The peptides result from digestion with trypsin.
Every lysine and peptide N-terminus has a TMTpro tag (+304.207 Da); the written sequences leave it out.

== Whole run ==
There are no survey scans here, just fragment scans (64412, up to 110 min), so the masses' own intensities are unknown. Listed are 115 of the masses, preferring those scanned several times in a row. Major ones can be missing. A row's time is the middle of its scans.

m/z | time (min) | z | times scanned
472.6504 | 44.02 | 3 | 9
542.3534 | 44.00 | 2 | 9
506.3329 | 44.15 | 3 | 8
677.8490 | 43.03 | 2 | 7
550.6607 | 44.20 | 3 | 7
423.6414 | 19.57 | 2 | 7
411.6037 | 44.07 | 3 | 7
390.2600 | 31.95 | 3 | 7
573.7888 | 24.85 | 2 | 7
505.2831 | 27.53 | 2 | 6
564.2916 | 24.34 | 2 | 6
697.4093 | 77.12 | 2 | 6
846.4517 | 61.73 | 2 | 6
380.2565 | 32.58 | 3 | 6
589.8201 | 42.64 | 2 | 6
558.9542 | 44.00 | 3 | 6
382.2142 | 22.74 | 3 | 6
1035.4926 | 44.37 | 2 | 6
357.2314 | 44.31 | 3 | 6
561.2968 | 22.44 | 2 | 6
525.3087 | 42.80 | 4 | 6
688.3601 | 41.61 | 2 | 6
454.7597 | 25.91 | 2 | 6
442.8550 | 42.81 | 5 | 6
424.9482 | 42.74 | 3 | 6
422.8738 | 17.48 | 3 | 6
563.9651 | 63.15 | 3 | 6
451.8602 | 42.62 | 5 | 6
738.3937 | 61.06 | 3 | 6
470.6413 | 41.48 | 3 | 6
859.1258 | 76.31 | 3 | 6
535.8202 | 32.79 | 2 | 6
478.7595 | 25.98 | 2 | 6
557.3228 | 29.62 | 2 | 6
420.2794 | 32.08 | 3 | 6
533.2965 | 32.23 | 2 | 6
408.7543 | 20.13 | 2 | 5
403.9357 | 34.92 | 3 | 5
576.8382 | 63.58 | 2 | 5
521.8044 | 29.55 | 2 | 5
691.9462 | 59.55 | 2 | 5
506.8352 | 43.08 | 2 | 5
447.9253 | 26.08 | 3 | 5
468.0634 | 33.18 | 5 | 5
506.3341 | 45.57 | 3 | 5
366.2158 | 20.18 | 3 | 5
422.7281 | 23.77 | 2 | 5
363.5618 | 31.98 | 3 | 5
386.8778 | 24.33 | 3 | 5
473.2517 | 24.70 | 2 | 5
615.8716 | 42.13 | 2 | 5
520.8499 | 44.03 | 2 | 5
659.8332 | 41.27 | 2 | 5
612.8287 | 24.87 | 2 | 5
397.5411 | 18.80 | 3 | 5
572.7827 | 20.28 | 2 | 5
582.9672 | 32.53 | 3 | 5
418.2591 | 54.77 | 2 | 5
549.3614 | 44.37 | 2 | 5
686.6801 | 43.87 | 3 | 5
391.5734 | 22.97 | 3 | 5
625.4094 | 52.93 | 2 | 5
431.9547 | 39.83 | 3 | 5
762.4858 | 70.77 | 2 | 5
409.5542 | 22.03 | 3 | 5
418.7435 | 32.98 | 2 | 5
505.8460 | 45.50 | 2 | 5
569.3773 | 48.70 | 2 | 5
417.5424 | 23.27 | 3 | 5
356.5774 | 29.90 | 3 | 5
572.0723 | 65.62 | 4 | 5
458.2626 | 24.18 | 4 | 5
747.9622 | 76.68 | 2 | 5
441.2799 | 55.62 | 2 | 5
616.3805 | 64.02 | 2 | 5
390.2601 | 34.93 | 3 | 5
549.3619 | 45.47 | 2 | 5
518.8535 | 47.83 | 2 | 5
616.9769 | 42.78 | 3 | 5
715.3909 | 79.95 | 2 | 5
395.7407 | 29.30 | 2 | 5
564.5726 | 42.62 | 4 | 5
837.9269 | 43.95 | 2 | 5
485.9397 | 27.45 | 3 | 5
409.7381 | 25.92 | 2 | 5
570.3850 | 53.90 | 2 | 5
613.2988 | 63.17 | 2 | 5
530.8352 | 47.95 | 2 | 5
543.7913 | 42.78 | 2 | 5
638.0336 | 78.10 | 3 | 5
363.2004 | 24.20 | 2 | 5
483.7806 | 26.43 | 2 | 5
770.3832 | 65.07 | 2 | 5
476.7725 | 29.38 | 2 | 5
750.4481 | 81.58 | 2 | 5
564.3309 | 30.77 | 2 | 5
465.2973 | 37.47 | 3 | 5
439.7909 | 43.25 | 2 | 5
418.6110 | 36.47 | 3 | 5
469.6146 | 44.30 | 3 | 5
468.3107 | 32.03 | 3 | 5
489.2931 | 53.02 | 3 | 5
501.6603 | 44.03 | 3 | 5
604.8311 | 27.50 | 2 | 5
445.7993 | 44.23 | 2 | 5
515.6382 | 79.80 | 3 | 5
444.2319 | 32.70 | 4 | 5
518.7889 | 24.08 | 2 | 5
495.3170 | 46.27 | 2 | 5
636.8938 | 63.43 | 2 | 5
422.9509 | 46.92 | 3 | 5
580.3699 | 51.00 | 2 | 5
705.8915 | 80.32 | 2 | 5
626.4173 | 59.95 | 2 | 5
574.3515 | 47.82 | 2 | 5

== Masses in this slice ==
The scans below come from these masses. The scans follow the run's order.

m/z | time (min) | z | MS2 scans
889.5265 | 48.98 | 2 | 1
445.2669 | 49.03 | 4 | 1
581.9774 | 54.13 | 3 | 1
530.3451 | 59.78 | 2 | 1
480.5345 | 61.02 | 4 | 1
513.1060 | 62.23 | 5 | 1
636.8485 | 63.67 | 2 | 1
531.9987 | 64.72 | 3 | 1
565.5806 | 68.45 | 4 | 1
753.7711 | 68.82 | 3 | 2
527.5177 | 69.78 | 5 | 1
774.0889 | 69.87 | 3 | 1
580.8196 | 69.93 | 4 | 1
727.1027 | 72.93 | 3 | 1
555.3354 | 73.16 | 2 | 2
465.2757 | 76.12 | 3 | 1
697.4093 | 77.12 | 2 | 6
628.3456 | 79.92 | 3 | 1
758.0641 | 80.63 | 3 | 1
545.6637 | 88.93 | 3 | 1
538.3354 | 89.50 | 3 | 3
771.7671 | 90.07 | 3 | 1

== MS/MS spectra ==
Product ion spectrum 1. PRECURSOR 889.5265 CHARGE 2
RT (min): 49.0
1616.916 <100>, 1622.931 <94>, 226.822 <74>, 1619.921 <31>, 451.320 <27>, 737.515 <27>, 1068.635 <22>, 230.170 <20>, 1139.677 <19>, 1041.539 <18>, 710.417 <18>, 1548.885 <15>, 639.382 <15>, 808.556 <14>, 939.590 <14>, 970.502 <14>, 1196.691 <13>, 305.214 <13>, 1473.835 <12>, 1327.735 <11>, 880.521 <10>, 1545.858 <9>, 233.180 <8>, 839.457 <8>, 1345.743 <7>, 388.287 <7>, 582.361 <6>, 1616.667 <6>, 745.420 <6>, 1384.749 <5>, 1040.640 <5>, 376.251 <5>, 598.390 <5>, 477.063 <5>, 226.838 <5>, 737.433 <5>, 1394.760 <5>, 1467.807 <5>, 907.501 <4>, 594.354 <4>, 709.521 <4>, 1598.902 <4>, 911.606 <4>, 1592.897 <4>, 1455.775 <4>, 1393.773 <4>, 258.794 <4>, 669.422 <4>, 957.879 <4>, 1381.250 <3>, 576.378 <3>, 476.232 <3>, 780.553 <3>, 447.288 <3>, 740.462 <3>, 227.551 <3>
Possible identities:
1. KAMEAGMK, very high
Ions assigned: [(305.214, "cleaved tag"), (451.320, "y1"), (582.361, "y2"), (639.382, "y3"), (709.521, "a1"), (710.417, "y4"), (737.515, "b1"), (780.553, "a2"), (808.556, "b2"), (839.457, "y5"), (880.521, "precursor-H2O++"), (911.606, "a3"), (939.590, "b3"), (970.502, "y6"), (1040.640, "a4"), (1041.539, "y7"), (1068.635, "b4"), (1139.677, "b5"), (1196.691, "b6"), (1327.735, "b7")]

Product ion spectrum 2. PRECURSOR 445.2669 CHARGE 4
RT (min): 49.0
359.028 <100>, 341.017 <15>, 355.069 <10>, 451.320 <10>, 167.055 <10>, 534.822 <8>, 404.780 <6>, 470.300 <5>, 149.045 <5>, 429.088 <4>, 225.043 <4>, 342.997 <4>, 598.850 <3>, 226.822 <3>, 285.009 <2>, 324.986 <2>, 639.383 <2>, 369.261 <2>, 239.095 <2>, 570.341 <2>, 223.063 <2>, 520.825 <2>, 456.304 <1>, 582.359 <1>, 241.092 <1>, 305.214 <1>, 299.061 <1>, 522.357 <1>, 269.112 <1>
Same neutral mass as scan 1, at another charge and at about the same time. Shared peaks include that scan's y1, y2 and y3.
Possible identities:
1. KAMEAGMK, very high
Ions assigned: [(305.214, "cleaved tag"), (369.261, "b1++"), (404.780, "b2++"), (451.320, "y1"), (470.300, "b3++"), (534.822, "b4++"), (570.341, "b5++"), (582.359, "y2"), (598.850, "b6++"), (639.383, "y3")]

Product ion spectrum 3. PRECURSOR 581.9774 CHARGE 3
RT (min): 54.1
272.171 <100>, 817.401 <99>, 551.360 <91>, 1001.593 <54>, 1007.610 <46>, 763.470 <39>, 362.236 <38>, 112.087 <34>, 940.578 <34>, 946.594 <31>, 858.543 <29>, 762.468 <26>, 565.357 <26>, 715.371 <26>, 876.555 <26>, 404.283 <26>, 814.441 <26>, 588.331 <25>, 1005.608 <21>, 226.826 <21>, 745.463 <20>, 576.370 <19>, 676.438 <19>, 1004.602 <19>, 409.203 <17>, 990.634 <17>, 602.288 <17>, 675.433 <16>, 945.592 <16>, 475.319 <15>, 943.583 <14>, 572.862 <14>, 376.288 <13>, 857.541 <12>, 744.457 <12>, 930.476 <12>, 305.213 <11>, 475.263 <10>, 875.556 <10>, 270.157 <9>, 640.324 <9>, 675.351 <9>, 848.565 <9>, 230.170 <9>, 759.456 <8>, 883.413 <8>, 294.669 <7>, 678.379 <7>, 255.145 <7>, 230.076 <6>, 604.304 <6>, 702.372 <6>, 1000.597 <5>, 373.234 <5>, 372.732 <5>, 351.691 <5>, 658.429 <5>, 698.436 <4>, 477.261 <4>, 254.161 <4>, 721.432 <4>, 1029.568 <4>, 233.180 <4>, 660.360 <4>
Possible identities:
1. GPENDIVLSQDPR, very high
Ions assigned: [(112.087, "imm R-NH3"), (254.161, "y2-H2O"), (255.145, "y2-NH3"), (272.171, "y2"), (305.213, "cleaved tag"), (362.236, "b1"), (588.331, "b3"), (602.288, "y5"), (702.372, "b4"), (715.371, "y6"), (814.441, "y7"), (817.401, "b5"), (930.476, "b6")]

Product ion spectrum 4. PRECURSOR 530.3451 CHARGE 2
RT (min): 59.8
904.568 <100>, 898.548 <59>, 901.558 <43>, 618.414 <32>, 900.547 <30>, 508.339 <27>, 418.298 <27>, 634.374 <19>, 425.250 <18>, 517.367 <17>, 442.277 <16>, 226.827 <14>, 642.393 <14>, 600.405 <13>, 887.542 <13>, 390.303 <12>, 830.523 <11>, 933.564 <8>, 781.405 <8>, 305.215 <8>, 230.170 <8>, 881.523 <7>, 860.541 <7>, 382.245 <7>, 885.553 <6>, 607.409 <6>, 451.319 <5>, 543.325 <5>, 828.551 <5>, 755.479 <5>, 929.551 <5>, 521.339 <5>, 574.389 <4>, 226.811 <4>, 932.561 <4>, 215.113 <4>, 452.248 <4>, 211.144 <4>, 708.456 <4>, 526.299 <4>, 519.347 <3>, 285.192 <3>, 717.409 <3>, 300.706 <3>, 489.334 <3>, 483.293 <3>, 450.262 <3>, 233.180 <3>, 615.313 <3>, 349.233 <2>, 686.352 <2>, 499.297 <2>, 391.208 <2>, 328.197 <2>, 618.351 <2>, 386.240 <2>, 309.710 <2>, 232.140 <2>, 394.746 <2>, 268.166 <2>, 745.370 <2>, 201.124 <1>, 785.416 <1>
Possible identities:
1. IVTPLGR, low
Ions assigned: [(215.113, "y2-NH3"), (232.140, "y2"), (268.166, "internal PLG"), (305.215, "cleaved tag"), (328.197, "y3-NH3"), (390.303, "a1"), (418.298, "b1"), (425.250, "y4-NH3"), (442.277, "y4"), (517.367, "b2"), (521.339, "precursor-H2O++"), (526.299, "y5-NH3"), (543.325, "y5"), (600.405, "b3-H2O"), (618.414, "b3"), (642.393, "y6"), (828.551, "b5")]
Further peaks fit a co-eluting peptide: LTDM[Oxidation]VTVGK/3 at m/z 529.98, with y1 451.319, y2 508.339, b2 519.347, y3 607.409, b3 634.374, y4 708.456, b4 781.405

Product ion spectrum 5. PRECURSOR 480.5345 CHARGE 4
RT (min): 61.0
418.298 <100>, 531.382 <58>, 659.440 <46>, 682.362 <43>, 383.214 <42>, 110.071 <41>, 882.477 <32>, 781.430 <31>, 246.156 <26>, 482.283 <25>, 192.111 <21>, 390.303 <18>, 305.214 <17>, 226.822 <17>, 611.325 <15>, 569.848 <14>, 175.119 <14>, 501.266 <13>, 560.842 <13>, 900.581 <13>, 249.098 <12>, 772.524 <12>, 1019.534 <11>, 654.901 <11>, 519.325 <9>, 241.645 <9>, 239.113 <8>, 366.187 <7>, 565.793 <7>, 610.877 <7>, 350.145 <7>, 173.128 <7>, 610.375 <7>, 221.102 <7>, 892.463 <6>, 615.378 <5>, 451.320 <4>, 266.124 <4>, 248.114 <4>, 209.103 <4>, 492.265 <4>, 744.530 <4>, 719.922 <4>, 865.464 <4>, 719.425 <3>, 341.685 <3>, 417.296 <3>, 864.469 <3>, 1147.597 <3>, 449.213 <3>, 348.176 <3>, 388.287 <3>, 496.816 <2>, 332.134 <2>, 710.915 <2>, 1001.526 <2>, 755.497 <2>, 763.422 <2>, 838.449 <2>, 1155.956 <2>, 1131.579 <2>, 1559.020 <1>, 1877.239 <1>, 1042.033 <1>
Possible identities:
1. LIQIQHTVAEVHAR, very high
Ions assigned: [(110.071, "imm H"), (175.119, "y1"), (192.111, "y3++"), (209.103, "internal HA"), (221.102, "internal HT-H2O"), (239.113, "internal HT"), (241.645, "y4++"), (246.156, "y2"), (266.124, "internal QH"), (305.214, "cleaved tag"), (341.685, "y6++"), (366.187, "y3-NH3"), (383.214, "y3"), (390.303, "a1"), (418.298, "b1"), (482.283, "y4"), (501.266, "y9-H2O++"), (519.325, "b6++"), (531.382, "b2"), (560.842, "b7-H2O++"), (565.793, "y10-NH3++"), (569.848, "b7++"), (610.375, "b8-H2O++"), (610.877, "b8-H2O++ isotope"), (611.325, "y5"), (654.901, "b9++"), (659.440, "b3"), (682.362, "y6"), (710.915, "b10-NH3++"), (719.425, "b10++"), (719.922, "b10++ isotope"), (744.530, "a4"), (755.497, "b4-NH3"), (763.422, "y7-H2O"), (772.524, "b4"), (781.430, "y7"), (864.469, "y8-H2O"), (882.477, "y8"), (900.581, "b5"), (1001.526, "y9-H2O"), (1019.534, "y9"), (1147.597, "y10")]

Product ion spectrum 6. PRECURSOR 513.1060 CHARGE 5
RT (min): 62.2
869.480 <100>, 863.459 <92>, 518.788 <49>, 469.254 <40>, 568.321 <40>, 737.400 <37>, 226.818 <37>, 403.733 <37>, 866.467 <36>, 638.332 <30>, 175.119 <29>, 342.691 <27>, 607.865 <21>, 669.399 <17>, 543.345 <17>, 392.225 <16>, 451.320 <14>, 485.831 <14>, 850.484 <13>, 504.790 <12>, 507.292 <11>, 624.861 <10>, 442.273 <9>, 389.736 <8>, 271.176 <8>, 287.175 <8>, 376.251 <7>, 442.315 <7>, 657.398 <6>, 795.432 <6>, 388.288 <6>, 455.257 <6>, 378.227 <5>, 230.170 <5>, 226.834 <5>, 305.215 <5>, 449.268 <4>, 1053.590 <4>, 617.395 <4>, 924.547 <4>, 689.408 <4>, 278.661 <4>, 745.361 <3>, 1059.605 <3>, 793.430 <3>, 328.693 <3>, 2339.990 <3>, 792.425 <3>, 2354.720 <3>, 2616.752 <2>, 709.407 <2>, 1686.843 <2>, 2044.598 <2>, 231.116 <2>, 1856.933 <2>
Possible identities:
1. NLHHMVVIVEDSKK, very high
Ions assigned: [(305.215, "cleaved tag"), (403.733, "b4++"), (442.315, "y2++"), (451.320, "y1"), (469.254, "b5++"), (485.831, "y3++"), (518.788, "b6++"), (543.345, "y4++"), (568.321, "b7++"), (607.865, "y5++"), (624.861, "b8++"), (657.398, "y6++"), (669.399, "b3")]

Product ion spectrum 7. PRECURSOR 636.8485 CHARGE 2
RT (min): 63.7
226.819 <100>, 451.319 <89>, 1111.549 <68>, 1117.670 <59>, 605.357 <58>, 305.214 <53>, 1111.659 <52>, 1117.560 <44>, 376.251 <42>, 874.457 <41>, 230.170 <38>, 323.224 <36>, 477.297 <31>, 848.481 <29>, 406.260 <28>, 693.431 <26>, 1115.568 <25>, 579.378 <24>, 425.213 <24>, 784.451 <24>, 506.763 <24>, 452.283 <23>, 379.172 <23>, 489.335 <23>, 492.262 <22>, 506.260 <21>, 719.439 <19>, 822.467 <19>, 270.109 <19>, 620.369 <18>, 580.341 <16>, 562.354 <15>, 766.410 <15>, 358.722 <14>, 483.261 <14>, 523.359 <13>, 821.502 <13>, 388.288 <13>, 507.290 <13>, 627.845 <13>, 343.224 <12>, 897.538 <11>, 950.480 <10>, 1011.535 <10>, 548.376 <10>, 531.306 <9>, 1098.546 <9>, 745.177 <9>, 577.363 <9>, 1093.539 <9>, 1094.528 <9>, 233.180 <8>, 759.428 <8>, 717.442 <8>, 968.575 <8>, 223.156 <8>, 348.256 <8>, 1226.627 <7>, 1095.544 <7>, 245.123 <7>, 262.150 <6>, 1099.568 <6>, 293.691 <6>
Possible identities:
1. W[Oxidation]LVEYSR, low
Ions assigned: [(245.123, "y2-NH3"), (262.150, "y2"), (305.214, "cleaved tag"), (425.213, "y3"), (507.290, "b1"), (620.369, "b2"), (627.845, "precursor-H2O++"), (719.439, "b3"), (766.410, "y6"), (848.481, "b4"), (1011.535, "b5")]

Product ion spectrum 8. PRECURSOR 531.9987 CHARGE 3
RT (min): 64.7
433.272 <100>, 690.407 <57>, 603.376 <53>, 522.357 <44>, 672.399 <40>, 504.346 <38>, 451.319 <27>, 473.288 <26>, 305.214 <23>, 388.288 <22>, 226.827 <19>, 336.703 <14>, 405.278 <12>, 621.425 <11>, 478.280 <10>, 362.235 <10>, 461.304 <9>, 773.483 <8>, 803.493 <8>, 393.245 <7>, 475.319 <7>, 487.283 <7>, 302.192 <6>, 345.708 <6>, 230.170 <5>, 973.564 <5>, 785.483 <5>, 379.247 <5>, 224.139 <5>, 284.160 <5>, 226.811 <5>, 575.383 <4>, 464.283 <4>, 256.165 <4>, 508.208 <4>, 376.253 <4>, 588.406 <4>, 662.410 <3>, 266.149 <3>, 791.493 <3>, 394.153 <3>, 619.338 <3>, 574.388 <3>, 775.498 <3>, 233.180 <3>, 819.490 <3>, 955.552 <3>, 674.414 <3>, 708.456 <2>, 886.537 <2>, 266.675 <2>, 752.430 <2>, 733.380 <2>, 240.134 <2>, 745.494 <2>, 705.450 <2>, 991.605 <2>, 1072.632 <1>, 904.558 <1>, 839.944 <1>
Possible identities: unknown

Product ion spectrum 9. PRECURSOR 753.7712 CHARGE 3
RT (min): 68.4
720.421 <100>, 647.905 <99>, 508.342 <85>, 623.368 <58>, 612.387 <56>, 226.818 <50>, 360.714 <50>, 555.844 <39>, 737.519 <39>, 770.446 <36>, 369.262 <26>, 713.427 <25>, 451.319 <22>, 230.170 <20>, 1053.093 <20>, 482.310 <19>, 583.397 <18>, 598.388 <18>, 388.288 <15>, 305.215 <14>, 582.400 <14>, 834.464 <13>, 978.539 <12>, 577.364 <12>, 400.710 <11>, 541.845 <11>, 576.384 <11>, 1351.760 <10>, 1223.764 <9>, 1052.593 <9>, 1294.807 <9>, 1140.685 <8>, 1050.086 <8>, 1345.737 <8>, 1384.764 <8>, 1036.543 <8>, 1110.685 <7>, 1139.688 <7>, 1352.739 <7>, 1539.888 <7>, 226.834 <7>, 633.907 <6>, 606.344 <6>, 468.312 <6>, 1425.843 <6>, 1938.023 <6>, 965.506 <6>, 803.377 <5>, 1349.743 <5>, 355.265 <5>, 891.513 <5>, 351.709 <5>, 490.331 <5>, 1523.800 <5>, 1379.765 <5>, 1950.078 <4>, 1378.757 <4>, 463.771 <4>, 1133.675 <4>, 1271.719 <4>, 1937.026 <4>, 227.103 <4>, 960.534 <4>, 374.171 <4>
Possible identities:
1. KPEFLAMNPN[Deamidated]GK, very high
Ions assigned: [(227.103, "internal PE"), (305.215, "cleaved tag"), (360.714, "y4++"), (369.262, "b1++"), (374.171, "internal PEF"), (451.319, "y1"), (482.310, "b3++"), (490.331, "y2-H2O"), (508.342, "y2"), (555.844, "b4++"), (606.344, "y3-NH3"), (612.387, "b5++"), (623.368, "y3"), (647.905, "b6++"), (713.427, "b7++"), (720.421, "y4"), (737.519, "b1"), (770.446, "b8++"), (834.464, "y5"), (965.506, "y6"), (1036.543, "y7"), (1110.685, "b4"), (1223.764, "b5"), (1294.807, "b6"), (1425.843, "b7"), (1539.888, "b8")]

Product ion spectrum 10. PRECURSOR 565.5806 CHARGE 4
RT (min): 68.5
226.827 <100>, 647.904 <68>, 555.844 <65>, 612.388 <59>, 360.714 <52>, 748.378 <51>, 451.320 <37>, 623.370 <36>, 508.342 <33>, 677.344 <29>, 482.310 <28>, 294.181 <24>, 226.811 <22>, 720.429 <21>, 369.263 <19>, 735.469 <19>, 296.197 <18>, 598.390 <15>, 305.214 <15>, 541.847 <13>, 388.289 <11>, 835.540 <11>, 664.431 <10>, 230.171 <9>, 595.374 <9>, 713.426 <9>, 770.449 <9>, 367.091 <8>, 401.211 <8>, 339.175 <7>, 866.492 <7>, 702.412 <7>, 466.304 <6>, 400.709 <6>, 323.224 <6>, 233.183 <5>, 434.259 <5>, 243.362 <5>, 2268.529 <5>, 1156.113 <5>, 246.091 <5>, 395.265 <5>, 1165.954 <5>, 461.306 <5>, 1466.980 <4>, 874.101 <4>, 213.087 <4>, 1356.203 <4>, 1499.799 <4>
The same neutral mass as scan 9, in a different charge state and at about the same time. Recurring here: scan 9's b6++, b7++, b8++, y1, y2, y3, y4 and y4++.
Possible identities:
1. KPEFLAMNPN[Deamidated]GK, high
Ions assigned: [(213.087, "internal PN[Deamidated]"), (246.091, "internal MN"), (305.214, "cleaved tag"), (360.714, "y4++"), (369.263, "b1++"), (451.320, "y1"), (482.310, "b3++"), (508.342, "y2"), (555.844, "b4++"), (612.388, "b5++"), (623.370, "y3"), (647.904, "b6++"), (702.412, "y4-H2O"), (713.426, "b7++"), (720.429, "y4"), (770.449, "b8++")]

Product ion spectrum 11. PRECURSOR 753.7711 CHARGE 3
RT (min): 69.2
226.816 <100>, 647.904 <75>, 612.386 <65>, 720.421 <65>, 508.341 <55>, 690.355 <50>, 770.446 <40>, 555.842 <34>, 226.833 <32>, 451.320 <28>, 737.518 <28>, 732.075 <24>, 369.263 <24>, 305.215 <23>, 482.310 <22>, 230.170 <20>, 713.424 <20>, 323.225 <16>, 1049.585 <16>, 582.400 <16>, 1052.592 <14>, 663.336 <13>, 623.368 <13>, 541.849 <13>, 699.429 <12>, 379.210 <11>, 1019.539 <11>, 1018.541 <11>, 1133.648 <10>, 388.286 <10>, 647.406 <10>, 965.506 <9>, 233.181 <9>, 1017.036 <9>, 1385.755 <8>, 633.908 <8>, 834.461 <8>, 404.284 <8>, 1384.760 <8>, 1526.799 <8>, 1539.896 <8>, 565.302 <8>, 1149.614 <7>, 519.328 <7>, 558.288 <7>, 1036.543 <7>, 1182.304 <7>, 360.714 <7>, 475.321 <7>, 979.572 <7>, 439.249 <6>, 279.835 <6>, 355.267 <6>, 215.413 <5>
The same precursor as scan 9. The peaks in common include scan 9's y1, y2, y3, y4, y4++, y5, y6 and y7.
Possible identities:
1. KPEFLAMNPN[Deamidated]GK, very high
Ions assigned: [(305.215, "cleaved tag"), (360.714, "y4++"), (369.263, "b1++"), (451.320, "y1"), (482.310, "b3++"), (508.341, "y2"), (555.842, "b4++"), (558.288, "internal PEFLA"), (612.386, "b5++"), (623.368, "y3"), (647.904, "b6++"), (713.424, "b7++"), (720.421, "y4"), (737.518, "b1"), (770.446, "b8++"), (834.461, "y5"), (965.506, "y6"), (1036.543, "y7"), (1539.896, "b8")]

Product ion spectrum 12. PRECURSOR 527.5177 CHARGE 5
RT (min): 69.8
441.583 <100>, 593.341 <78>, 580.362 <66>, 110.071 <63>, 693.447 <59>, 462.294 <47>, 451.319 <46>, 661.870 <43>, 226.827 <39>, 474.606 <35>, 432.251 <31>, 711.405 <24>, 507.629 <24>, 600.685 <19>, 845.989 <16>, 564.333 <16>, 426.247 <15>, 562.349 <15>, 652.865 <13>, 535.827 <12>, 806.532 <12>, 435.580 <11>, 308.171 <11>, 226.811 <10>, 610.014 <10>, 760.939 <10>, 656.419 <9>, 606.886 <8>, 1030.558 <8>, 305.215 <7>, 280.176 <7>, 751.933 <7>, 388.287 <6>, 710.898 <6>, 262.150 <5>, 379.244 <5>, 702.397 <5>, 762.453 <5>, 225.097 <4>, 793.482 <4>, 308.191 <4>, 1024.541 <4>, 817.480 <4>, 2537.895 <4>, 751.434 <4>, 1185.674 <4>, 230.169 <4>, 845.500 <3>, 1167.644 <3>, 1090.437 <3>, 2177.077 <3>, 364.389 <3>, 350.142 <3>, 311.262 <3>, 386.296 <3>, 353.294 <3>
Possible identities:
1. AKDFN[Deamidated]HVVIGHILEK, very high
Ions assigned: [(110.071, "imm H"), (305.215, "cleaved tag"), (308.171, "internal IGH"), (441.583, "b6+++"), (451.319, "y1"), (462.294, "b3++"), (474.606, "b7+++"), (507.629, "b8+++"), (535.827, "b4++"), (562.349, "y2-H2O"), (564.333, "b10+++"), (580.362, "y2"), (593.341, "b5++"), (606.886, "y8++"), (610.014, "b11+++"), (652.865, "b6-H2O++"), (656.419, "y9++"), (661.870, "b6++"), (693.447, "y3"), (702.397, "b7-H2O++"), (711.405, "b7++"), (751.933, "b8-H2O++"), (760.939, "b8++"), (806.532, "y4"), (817.480, "b9++"), (845.989, "b10++"), (1185.674, "b5")]

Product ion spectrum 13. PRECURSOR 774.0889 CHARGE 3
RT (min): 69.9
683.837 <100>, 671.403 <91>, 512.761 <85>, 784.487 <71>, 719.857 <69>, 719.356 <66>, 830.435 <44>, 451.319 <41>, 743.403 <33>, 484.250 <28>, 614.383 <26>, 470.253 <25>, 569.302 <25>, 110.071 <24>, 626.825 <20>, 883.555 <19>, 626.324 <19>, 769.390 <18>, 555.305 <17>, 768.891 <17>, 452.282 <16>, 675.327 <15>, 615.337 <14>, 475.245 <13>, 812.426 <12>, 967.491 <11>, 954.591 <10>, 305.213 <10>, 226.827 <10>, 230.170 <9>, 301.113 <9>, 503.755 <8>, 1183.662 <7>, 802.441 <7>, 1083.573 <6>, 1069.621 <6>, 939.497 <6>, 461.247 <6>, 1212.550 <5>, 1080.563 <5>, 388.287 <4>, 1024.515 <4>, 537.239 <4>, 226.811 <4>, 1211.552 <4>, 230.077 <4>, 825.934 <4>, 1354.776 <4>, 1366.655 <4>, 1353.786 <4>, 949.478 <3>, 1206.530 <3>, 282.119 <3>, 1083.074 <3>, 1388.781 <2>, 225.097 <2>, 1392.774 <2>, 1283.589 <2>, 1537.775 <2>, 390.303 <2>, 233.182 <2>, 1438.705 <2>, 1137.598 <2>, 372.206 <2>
Possible identities:
1. FYQSHGINDAVLGYK, very high
Ions assigned: [(110.071, "imm H"), (225.097, "internal SH"), (230.077, "internal ND"), (282.119, "internal SHG"), (301.113, "internal NDA"), (305.213, "cleaved tag"), (451.319, "y1"), (452.282, "b1"), (475.245, "b5-H2O++"), (484.250, "b5++"), (503.755, "b6-H2O++"), (512.761, "b6++"), (569.302, "b7++"), (614.383, "y2"), (626.324, "b8++"), (626.825, "b8++ isotope"), (671.403, "y3"), (675.327, "b9-NH3++"), (683.837, "b9++"), (719.356, "b10++"), (719.857, "b10++ isotope"), (743.403, "b3"), (768.891, "b11++"), (769.390, "b11++ isotope"), (784.487, "y4"), (802.441, "a4"), (812.426, "b4-H2O"), (830.435, "b4"), (883.555, "y5"), (939.497, "a5"), (949.478, "b5-H2O"), (954.591, "y6"), (967.491, "b5"), (1024.515, "b6"), (1069.621, "y7"), (1137.598, "b7"), (1183.662, "y8")]

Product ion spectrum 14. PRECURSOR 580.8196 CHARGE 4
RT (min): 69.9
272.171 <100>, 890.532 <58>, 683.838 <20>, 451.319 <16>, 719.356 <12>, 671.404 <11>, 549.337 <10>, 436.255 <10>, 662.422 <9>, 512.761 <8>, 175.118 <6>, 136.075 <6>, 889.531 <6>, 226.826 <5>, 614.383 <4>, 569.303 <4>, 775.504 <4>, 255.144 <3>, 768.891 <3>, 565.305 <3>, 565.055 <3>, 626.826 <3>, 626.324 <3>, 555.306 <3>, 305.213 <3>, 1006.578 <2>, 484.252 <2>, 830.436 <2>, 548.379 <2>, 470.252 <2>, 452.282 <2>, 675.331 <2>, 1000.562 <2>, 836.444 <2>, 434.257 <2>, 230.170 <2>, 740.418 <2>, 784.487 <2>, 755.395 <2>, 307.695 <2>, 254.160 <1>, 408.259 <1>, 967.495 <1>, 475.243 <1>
The same neutral mass as scan 13, at another charge and at about the same time. The peaks in common include that scan's b8++, b9++, b10++, b11++, y1, y2, y3 and y4.
Possible identities:
1. FYQSHGINDAVLGYK, very high
Ions assigned: [(136.075, "imm Y"), (305.213, "cleaved tag"), (307.695, "y2++"), (451.319, "y1"), (452.282, "b1"), (475.243, "b5-H2O++"), (484.252, "b5++"), (512.761, "b6++"), (569.303, "b7++"), (614.383, "y2"), (626.324, "b8++"), (626.826, "b8++ isotope"), (671.404, "y3"), (675.331, "b9-NH3++"), (683.838, "b9++"), (719.356, "b10++"), (768.891, "b11++"), (784.487, "y4"), (830.436, "b4"), (967.495, "b5")]

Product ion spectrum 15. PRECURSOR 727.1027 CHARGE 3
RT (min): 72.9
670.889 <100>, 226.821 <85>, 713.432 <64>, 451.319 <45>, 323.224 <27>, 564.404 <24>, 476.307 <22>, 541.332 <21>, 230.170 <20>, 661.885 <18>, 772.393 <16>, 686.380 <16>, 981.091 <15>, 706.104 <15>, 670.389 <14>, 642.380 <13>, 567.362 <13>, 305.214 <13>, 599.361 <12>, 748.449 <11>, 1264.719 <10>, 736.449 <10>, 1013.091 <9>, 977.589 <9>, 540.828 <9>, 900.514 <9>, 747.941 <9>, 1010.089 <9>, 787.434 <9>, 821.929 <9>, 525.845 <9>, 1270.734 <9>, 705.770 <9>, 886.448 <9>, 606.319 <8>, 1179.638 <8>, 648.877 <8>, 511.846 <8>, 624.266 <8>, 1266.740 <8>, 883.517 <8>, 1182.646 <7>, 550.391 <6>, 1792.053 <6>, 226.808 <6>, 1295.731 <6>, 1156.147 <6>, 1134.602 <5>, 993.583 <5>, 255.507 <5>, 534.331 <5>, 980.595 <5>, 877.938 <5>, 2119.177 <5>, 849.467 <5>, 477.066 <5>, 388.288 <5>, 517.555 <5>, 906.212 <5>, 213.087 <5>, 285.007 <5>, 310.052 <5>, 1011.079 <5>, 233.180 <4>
Possible identities:
1. KVDVM[Oxidation]VFDAVK, very high
Ions assigned: [(305.214, "cleaved tag"), (451.319, "y1"), (476.307, "b3++"), (525.845, "b4++"), (550.391, "y2"), (599.361, "b5++"), (705.770, "precursor-CH4SO+++"), (706.104, "precursor-CH4SO+++ isotope"), (713.432, "b7-H2O++"), (736.449, "y4"), (883.517, "y5")]

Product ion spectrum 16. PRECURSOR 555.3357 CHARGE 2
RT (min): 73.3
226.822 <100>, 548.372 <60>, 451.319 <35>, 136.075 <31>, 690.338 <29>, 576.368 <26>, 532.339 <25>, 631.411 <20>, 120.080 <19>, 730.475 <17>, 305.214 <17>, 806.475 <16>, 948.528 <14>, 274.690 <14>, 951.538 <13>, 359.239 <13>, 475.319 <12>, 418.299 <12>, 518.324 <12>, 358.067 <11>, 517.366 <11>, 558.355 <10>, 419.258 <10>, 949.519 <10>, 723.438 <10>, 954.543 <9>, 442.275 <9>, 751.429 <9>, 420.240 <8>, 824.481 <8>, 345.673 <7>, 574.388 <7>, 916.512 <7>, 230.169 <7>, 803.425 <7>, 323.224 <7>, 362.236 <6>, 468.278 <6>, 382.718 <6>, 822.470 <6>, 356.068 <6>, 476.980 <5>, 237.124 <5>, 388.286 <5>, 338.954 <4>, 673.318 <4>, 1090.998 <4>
Possible identities: unidentified

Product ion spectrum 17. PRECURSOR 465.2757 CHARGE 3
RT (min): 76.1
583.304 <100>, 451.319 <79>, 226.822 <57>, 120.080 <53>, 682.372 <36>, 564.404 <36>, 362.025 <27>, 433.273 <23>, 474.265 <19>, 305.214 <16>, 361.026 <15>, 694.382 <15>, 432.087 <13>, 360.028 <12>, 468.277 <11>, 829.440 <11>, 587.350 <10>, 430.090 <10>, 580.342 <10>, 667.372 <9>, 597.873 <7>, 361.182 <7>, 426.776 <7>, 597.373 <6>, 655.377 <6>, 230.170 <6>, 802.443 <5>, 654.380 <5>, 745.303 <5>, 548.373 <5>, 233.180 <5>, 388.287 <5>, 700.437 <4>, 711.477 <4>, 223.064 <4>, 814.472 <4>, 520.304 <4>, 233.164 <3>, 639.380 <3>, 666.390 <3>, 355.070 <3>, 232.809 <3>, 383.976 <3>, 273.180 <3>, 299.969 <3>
Possible identities:
1. QFNLLIGER, very high
Ions assigned: [(120.080, "imm F"), (305.214, "cleaved tag"), (361.182, "y3"), (433.273, "b1"), (474.265, "y4"), (580.342, "b2"), (587.350, "y5"), (666.390, "a3"), (694.382, "b3"), (700.437, "y6"), (814.472, "y7")]

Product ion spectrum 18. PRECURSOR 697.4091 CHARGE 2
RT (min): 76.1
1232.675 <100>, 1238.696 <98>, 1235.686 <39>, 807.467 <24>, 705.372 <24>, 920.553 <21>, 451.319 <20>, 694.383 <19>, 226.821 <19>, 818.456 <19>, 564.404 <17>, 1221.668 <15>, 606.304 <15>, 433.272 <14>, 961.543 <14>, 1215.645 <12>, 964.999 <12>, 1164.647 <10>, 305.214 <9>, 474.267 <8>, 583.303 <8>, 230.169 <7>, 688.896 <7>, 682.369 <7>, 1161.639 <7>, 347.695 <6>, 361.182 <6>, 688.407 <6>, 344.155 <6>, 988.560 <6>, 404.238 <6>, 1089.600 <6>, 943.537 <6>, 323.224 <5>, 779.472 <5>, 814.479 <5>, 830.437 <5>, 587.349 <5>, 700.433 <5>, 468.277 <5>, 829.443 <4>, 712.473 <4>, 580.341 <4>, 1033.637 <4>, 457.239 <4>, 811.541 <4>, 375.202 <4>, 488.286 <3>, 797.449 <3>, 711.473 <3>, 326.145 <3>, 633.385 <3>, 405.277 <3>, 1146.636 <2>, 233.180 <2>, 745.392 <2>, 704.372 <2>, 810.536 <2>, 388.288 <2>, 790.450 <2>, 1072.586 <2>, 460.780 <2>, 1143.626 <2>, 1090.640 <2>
Same neutral mass as scan 17, at another charge and at about the same time. The peaks in common include that scan's b1, b2, b3, y3, y4, y5, y6 and y7.
Possible identities:
1. QFNLLIGER, very high
Ions assigned: [(305.214, "cleaved tag"), (344.155, "y3-NH3"), (361.182, "y3"), (375.202, "internal FNL"), (405.277, "a1"), (433.272, "b1"), (457.239, "y4-NH3"), (474.267, "y4"), (488.286, "internal FNLL"), (580.341, "b2"), (587.349, "y5"), (688.407, "precursor-H2O++"), (688.896, "precursor-NH3++"), (694.383, "b3"), (700.433, "y6"), (779.472, "a4"), (797.449, "y7-NH3"), (807.467, "b4"), (814.479, "y7"), (920.553, "b5"), (943.537, "y8-H2O"), (961.543, "y8"), (1033.637, "b6")]

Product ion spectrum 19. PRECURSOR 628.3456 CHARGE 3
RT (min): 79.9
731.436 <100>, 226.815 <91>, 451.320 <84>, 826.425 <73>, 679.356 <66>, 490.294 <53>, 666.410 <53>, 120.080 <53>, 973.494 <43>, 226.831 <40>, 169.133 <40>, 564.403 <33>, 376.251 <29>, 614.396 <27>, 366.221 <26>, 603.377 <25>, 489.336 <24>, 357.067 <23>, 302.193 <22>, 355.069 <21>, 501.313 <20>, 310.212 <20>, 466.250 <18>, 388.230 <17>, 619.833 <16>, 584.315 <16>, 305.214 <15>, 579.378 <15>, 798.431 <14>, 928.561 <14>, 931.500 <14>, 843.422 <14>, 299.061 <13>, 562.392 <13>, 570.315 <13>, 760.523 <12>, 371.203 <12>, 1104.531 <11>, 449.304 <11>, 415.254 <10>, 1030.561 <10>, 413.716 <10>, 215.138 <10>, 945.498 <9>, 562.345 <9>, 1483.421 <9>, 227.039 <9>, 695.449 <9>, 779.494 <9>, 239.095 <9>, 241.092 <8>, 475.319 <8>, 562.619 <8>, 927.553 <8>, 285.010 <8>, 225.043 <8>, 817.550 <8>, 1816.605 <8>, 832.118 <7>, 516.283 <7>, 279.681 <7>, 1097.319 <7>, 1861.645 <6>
Possible identities:
1. SGTEFFMLSQK, very high
Ions assigned: [(120.080, "imm F"), (305.214, "cleaved tag"), (451.320, "y1"), (579.378, "y2"), (666.410, "y3"), (679.356, "b4"), (779.494, "y4"), (798.431, "a5"), (826.425, "b5"), (945.498, "a6"), (973.494, "b6"), (1104.531, "b7")]
Further peaks fit a co-eluting peptide: IGHGFDVHAFGGEGPIIIGGVR/4 at m/z 628.10, with y4 388.230, b2 475.319, y5 501.313, y6 614.396, b6 931.500, b7 1030.561

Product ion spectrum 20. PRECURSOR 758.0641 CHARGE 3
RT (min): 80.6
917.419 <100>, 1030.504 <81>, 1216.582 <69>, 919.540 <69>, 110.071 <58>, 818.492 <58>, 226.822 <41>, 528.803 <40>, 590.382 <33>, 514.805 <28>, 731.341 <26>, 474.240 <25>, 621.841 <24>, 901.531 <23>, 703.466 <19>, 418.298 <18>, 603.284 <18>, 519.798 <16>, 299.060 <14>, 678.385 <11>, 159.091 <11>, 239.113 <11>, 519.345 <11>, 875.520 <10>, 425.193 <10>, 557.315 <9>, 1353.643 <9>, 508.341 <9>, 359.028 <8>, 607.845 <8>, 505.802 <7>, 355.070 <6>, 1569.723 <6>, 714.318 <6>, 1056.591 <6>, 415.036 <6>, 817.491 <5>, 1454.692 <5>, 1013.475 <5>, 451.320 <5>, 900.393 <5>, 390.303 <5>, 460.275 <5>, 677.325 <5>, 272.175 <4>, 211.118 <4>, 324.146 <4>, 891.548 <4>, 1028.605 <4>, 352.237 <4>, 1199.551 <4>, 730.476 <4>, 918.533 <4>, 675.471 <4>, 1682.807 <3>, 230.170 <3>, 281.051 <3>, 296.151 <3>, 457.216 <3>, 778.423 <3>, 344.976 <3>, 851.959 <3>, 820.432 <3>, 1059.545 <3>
Possible identities:
1. ITAIDTHWIWQEGNQR, very high
Ions assigned: [(110.071, "imm H"), (159.091, "imm W"), (211.118, "internal TH-CO"), (239.113, "internal TH"), (296.151, "internal HW-CO"), (324.146, "internal HW"), (390.303, "a1"), (418.298, "b1"), (425.193, "internal THW"), (457.216, "y4-NH3"), (474.240, "y4"), (519.345, "b2"), (519.798, "b7-H2O++"), (528.803, "b7++"), (590.382, "b3"), (603.284, "y5"), (621.841, "b8++"), (675.471, "a4"), (677.325, "y10++"), (678.385, "b9++"), (703.466, "b4"), (714.318, "y6-NH3"), (731.341, "y6"), (818.492, "b5"), (891.548, "a6"), (900.393, "y7-NH3"), (901.531, "b6-H2O"), (917.419, "y7"), (919.540, "b6"), (1013.475, "y8-NH3"), (1028.605, "a7"), (1030.504, "y8"), (1056.591, "b7"), (1199.551, "y9-NH3"), (1216.582, "y9"), (1353.643, "y10"), (1454.692, "y11"), (1569.723, "y12"), (1682.807, "y13")]

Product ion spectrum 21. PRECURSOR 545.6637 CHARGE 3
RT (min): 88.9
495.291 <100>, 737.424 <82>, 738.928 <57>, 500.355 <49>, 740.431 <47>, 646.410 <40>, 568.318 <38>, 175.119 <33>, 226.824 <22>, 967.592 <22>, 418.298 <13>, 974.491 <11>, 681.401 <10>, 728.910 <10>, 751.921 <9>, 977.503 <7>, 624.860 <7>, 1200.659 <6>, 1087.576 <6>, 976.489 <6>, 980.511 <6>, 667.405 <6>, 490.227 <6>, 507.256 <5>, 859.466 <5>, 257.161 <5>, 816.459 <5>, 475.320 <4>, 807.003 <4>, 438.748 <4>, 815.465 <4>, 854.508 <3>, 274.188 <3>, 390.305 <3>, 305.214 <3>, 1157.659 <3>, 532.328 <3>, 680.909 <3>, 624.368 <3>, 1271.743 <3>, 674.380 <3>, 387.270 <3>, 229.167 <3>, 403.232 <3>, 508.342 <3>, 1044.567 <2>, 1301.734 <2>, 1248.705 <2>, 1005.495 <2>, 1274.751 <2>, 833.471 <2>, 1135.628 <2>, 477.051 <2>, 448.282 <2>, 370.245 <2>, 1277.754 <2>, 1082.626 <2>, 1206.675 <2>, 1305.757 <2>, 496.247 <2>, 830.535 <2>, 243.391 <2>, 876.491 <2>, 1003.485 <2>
Possible identities:
1. LLDLAAPDIIVR plus a sodium ion in place of a proton (+21.982 Da), site not determined, high
Ions assigned: [(175.119, "y1"), (257.161, "y2-NH3"), (274.188, "y2"), (305.214, "cleaved tag"), (370.245, "y3-NH3"), (387.270, "y3"), (390.305, "a1"), (403.232, "y7++"), (418.298, "b1"), (438.748, "y8++"), (495.291, "y9++"), (500.355, "y4"), (646.410, "b3"), (830.535, "b5"), (859.466, "y8-NH3"), (876.491, "y8"), (1087.576, "y10-NH3"), (1135.628, "b8"), (1200.659, "y11-NH3"), (1248.705, "b9")]

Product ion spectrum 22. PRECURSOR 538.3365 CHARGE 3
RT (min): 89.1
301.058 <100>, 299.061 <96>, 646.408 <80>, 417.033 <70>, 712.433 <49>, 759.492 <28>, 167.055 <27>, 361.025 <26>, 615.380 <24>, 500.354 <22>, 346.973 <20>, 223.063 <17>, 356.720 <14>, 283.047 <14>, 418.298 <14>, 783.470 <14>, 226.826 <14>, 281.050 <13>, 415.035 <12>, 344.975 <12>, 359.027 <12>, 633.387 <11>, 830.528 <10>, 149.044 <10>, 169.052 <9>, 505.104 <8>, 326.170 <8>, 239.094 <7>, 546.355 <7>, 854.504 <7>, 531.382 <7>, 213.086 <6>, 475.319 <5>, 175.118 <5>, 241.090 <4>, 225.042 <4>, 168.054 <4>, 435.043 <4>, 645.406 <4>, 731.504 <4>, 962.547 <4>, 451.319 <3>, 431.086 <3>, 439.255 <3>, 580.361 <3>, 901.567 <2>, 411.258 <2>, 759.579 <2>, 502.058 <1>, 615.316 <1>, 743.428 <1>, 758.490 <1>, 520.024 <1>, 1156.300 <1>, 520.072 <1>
Relative to scan 21, the neutral mass is about 21.98 Da lighter. Recurring here: scan 21's b1, b3, b5, y1 and y4. Moved by the same mass: scan 21's y8 to 854.504.
Possible identities:
1. LLDLAAPDIIVR, very high
Ions assigned: [(175.118, "y1"), (326.170, "internal PDI"), (356.720, "y6++"), (418.298, "b1"), (439.255, "internal PDII"), (500.354, "y4"), (531.382, "b2"), (615.380, "y5"), (646.408, "b3"), (712.433, "y6"), (759.492, "b4"), (783.470, "y7"), (830.528, "b5"), (854.504, "y8"), (901.567, "b6")]

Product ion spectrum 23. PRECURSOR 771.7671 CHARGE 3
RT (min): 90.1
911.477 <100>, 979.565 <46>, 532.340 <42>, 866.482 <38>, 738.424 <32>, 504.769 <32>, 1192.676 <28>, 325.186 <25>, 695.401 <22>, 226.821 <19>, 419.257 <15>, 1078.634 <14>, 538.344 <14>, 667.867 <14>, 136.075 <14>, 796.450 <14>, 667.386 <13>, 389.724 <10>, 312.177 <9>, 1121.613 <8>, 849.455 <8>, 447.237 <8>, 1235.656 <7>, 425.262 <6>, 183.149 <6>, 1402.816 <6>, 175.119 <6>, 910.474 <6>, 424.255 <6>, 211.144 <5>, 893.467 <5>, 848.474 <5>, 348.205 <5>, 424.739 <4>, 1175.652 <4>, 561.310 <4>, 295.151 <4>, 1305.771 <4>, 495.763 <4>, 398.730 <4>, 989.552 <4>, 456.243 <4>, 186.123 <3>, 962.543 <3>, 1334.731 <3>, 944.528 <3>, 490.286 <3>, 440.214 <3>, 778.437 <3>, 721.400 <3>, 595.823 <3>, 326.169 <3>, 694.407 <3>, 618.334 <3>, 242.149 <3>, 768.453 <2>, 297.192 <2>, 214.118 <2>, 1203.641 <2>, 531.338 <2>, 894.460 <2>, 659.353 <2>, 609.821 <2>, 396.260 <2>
Possible identities:
1. NIYTDPLNVLQAELLHR, very high
Ions assigned: [(136.075, "imm Y"), (175.119, "y1"), (183.149, "internal PL-CO"), (186.123, "internal NV-CO"), (211.144, "internal PL"), (214.118, "internal NV"), (242.149, "internal LQ"), (295.151, "y2-NH3"), (312.177, "y2"), (325.186, "internal PLN"), (326.169, "internal DPL"), (419.257, "b1"), (424.255, "internal PLNV"), (424.739, "y7-H2O++"), (425.262, "y3"), (440.214, "internal DPLN"), (490.286, "y8++"), (532.340, "b2"), (538.344, "y4"), (667.386, "y5"), (695.401, "b3"), (721.400, "y6-NH3"), (738.424, "y6"), (768.453, "a4"), (778.437, "b4-H2O"), (796.450, "b4"), (848.474, "y7-H2O"), (849.455, "y7-NH3"), (866.482, "y7"), (893.467, "b5-H2O"), (911.477, "b5"), (962.543, "y8-NH3"), (979.565, "y8"), (1078.634, "y9"), (1121.613, "b7"), (1175.652, "y10-NH3"), (1192.676, "y10"), (1235.656, "b8"), (1305.771, "y11"), (1334.731, "b9"), (1402.816, "y12")]

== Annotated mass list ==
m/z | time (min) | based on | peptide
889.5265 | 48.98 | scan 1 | KAMEAGMK
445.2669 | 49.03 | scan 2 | KAMEAGMK
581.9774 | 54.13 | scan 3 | GPENDIVLSQDPR
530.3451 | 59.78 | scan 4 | IVTPLGR (only a guess)
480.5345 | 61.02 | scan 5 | LIQIQHTVAEVHAR
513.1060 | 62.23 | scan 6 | NLHHMVVIVEDSKK
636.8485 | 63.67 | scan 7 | W[Oxidation]LVEYSR (only a guess)
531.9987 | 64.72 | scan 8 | unlabelled
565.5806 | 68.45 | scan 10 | KPEFLAMNPN[Deamidated]GK
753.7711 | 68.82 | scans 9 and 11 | KPEFLAMNPN[Deamidated]GK
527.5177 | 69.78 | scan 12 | AKDFN[Deamidated]HVVIGHILEK
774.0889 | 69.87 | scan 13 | FYQSHGINDAVLGYK
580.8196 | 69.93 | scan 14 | FYQSHGINDAVLGYK
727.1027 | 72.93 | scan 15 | KVDVM[Oxidation]VFDAVK
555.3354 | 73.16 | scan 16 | unlabelled
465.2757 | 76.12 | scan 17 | QFNLLIGER
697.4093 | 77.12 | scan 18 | QFNLLIGER
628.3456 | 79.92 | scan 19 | SGTEFFMLSQK
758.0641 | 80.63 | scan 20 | ITAIDTHWIWQEGNQR
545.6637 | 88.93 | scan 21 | LLDLAAPDIIVR, carrying a sodium ion in place of a proton (+21.982 Da) at an undetermined site
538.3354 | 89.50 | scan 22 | LLDLAAPDIIVR
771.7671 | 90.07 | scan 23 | NIYTDPLNVLQAELLHR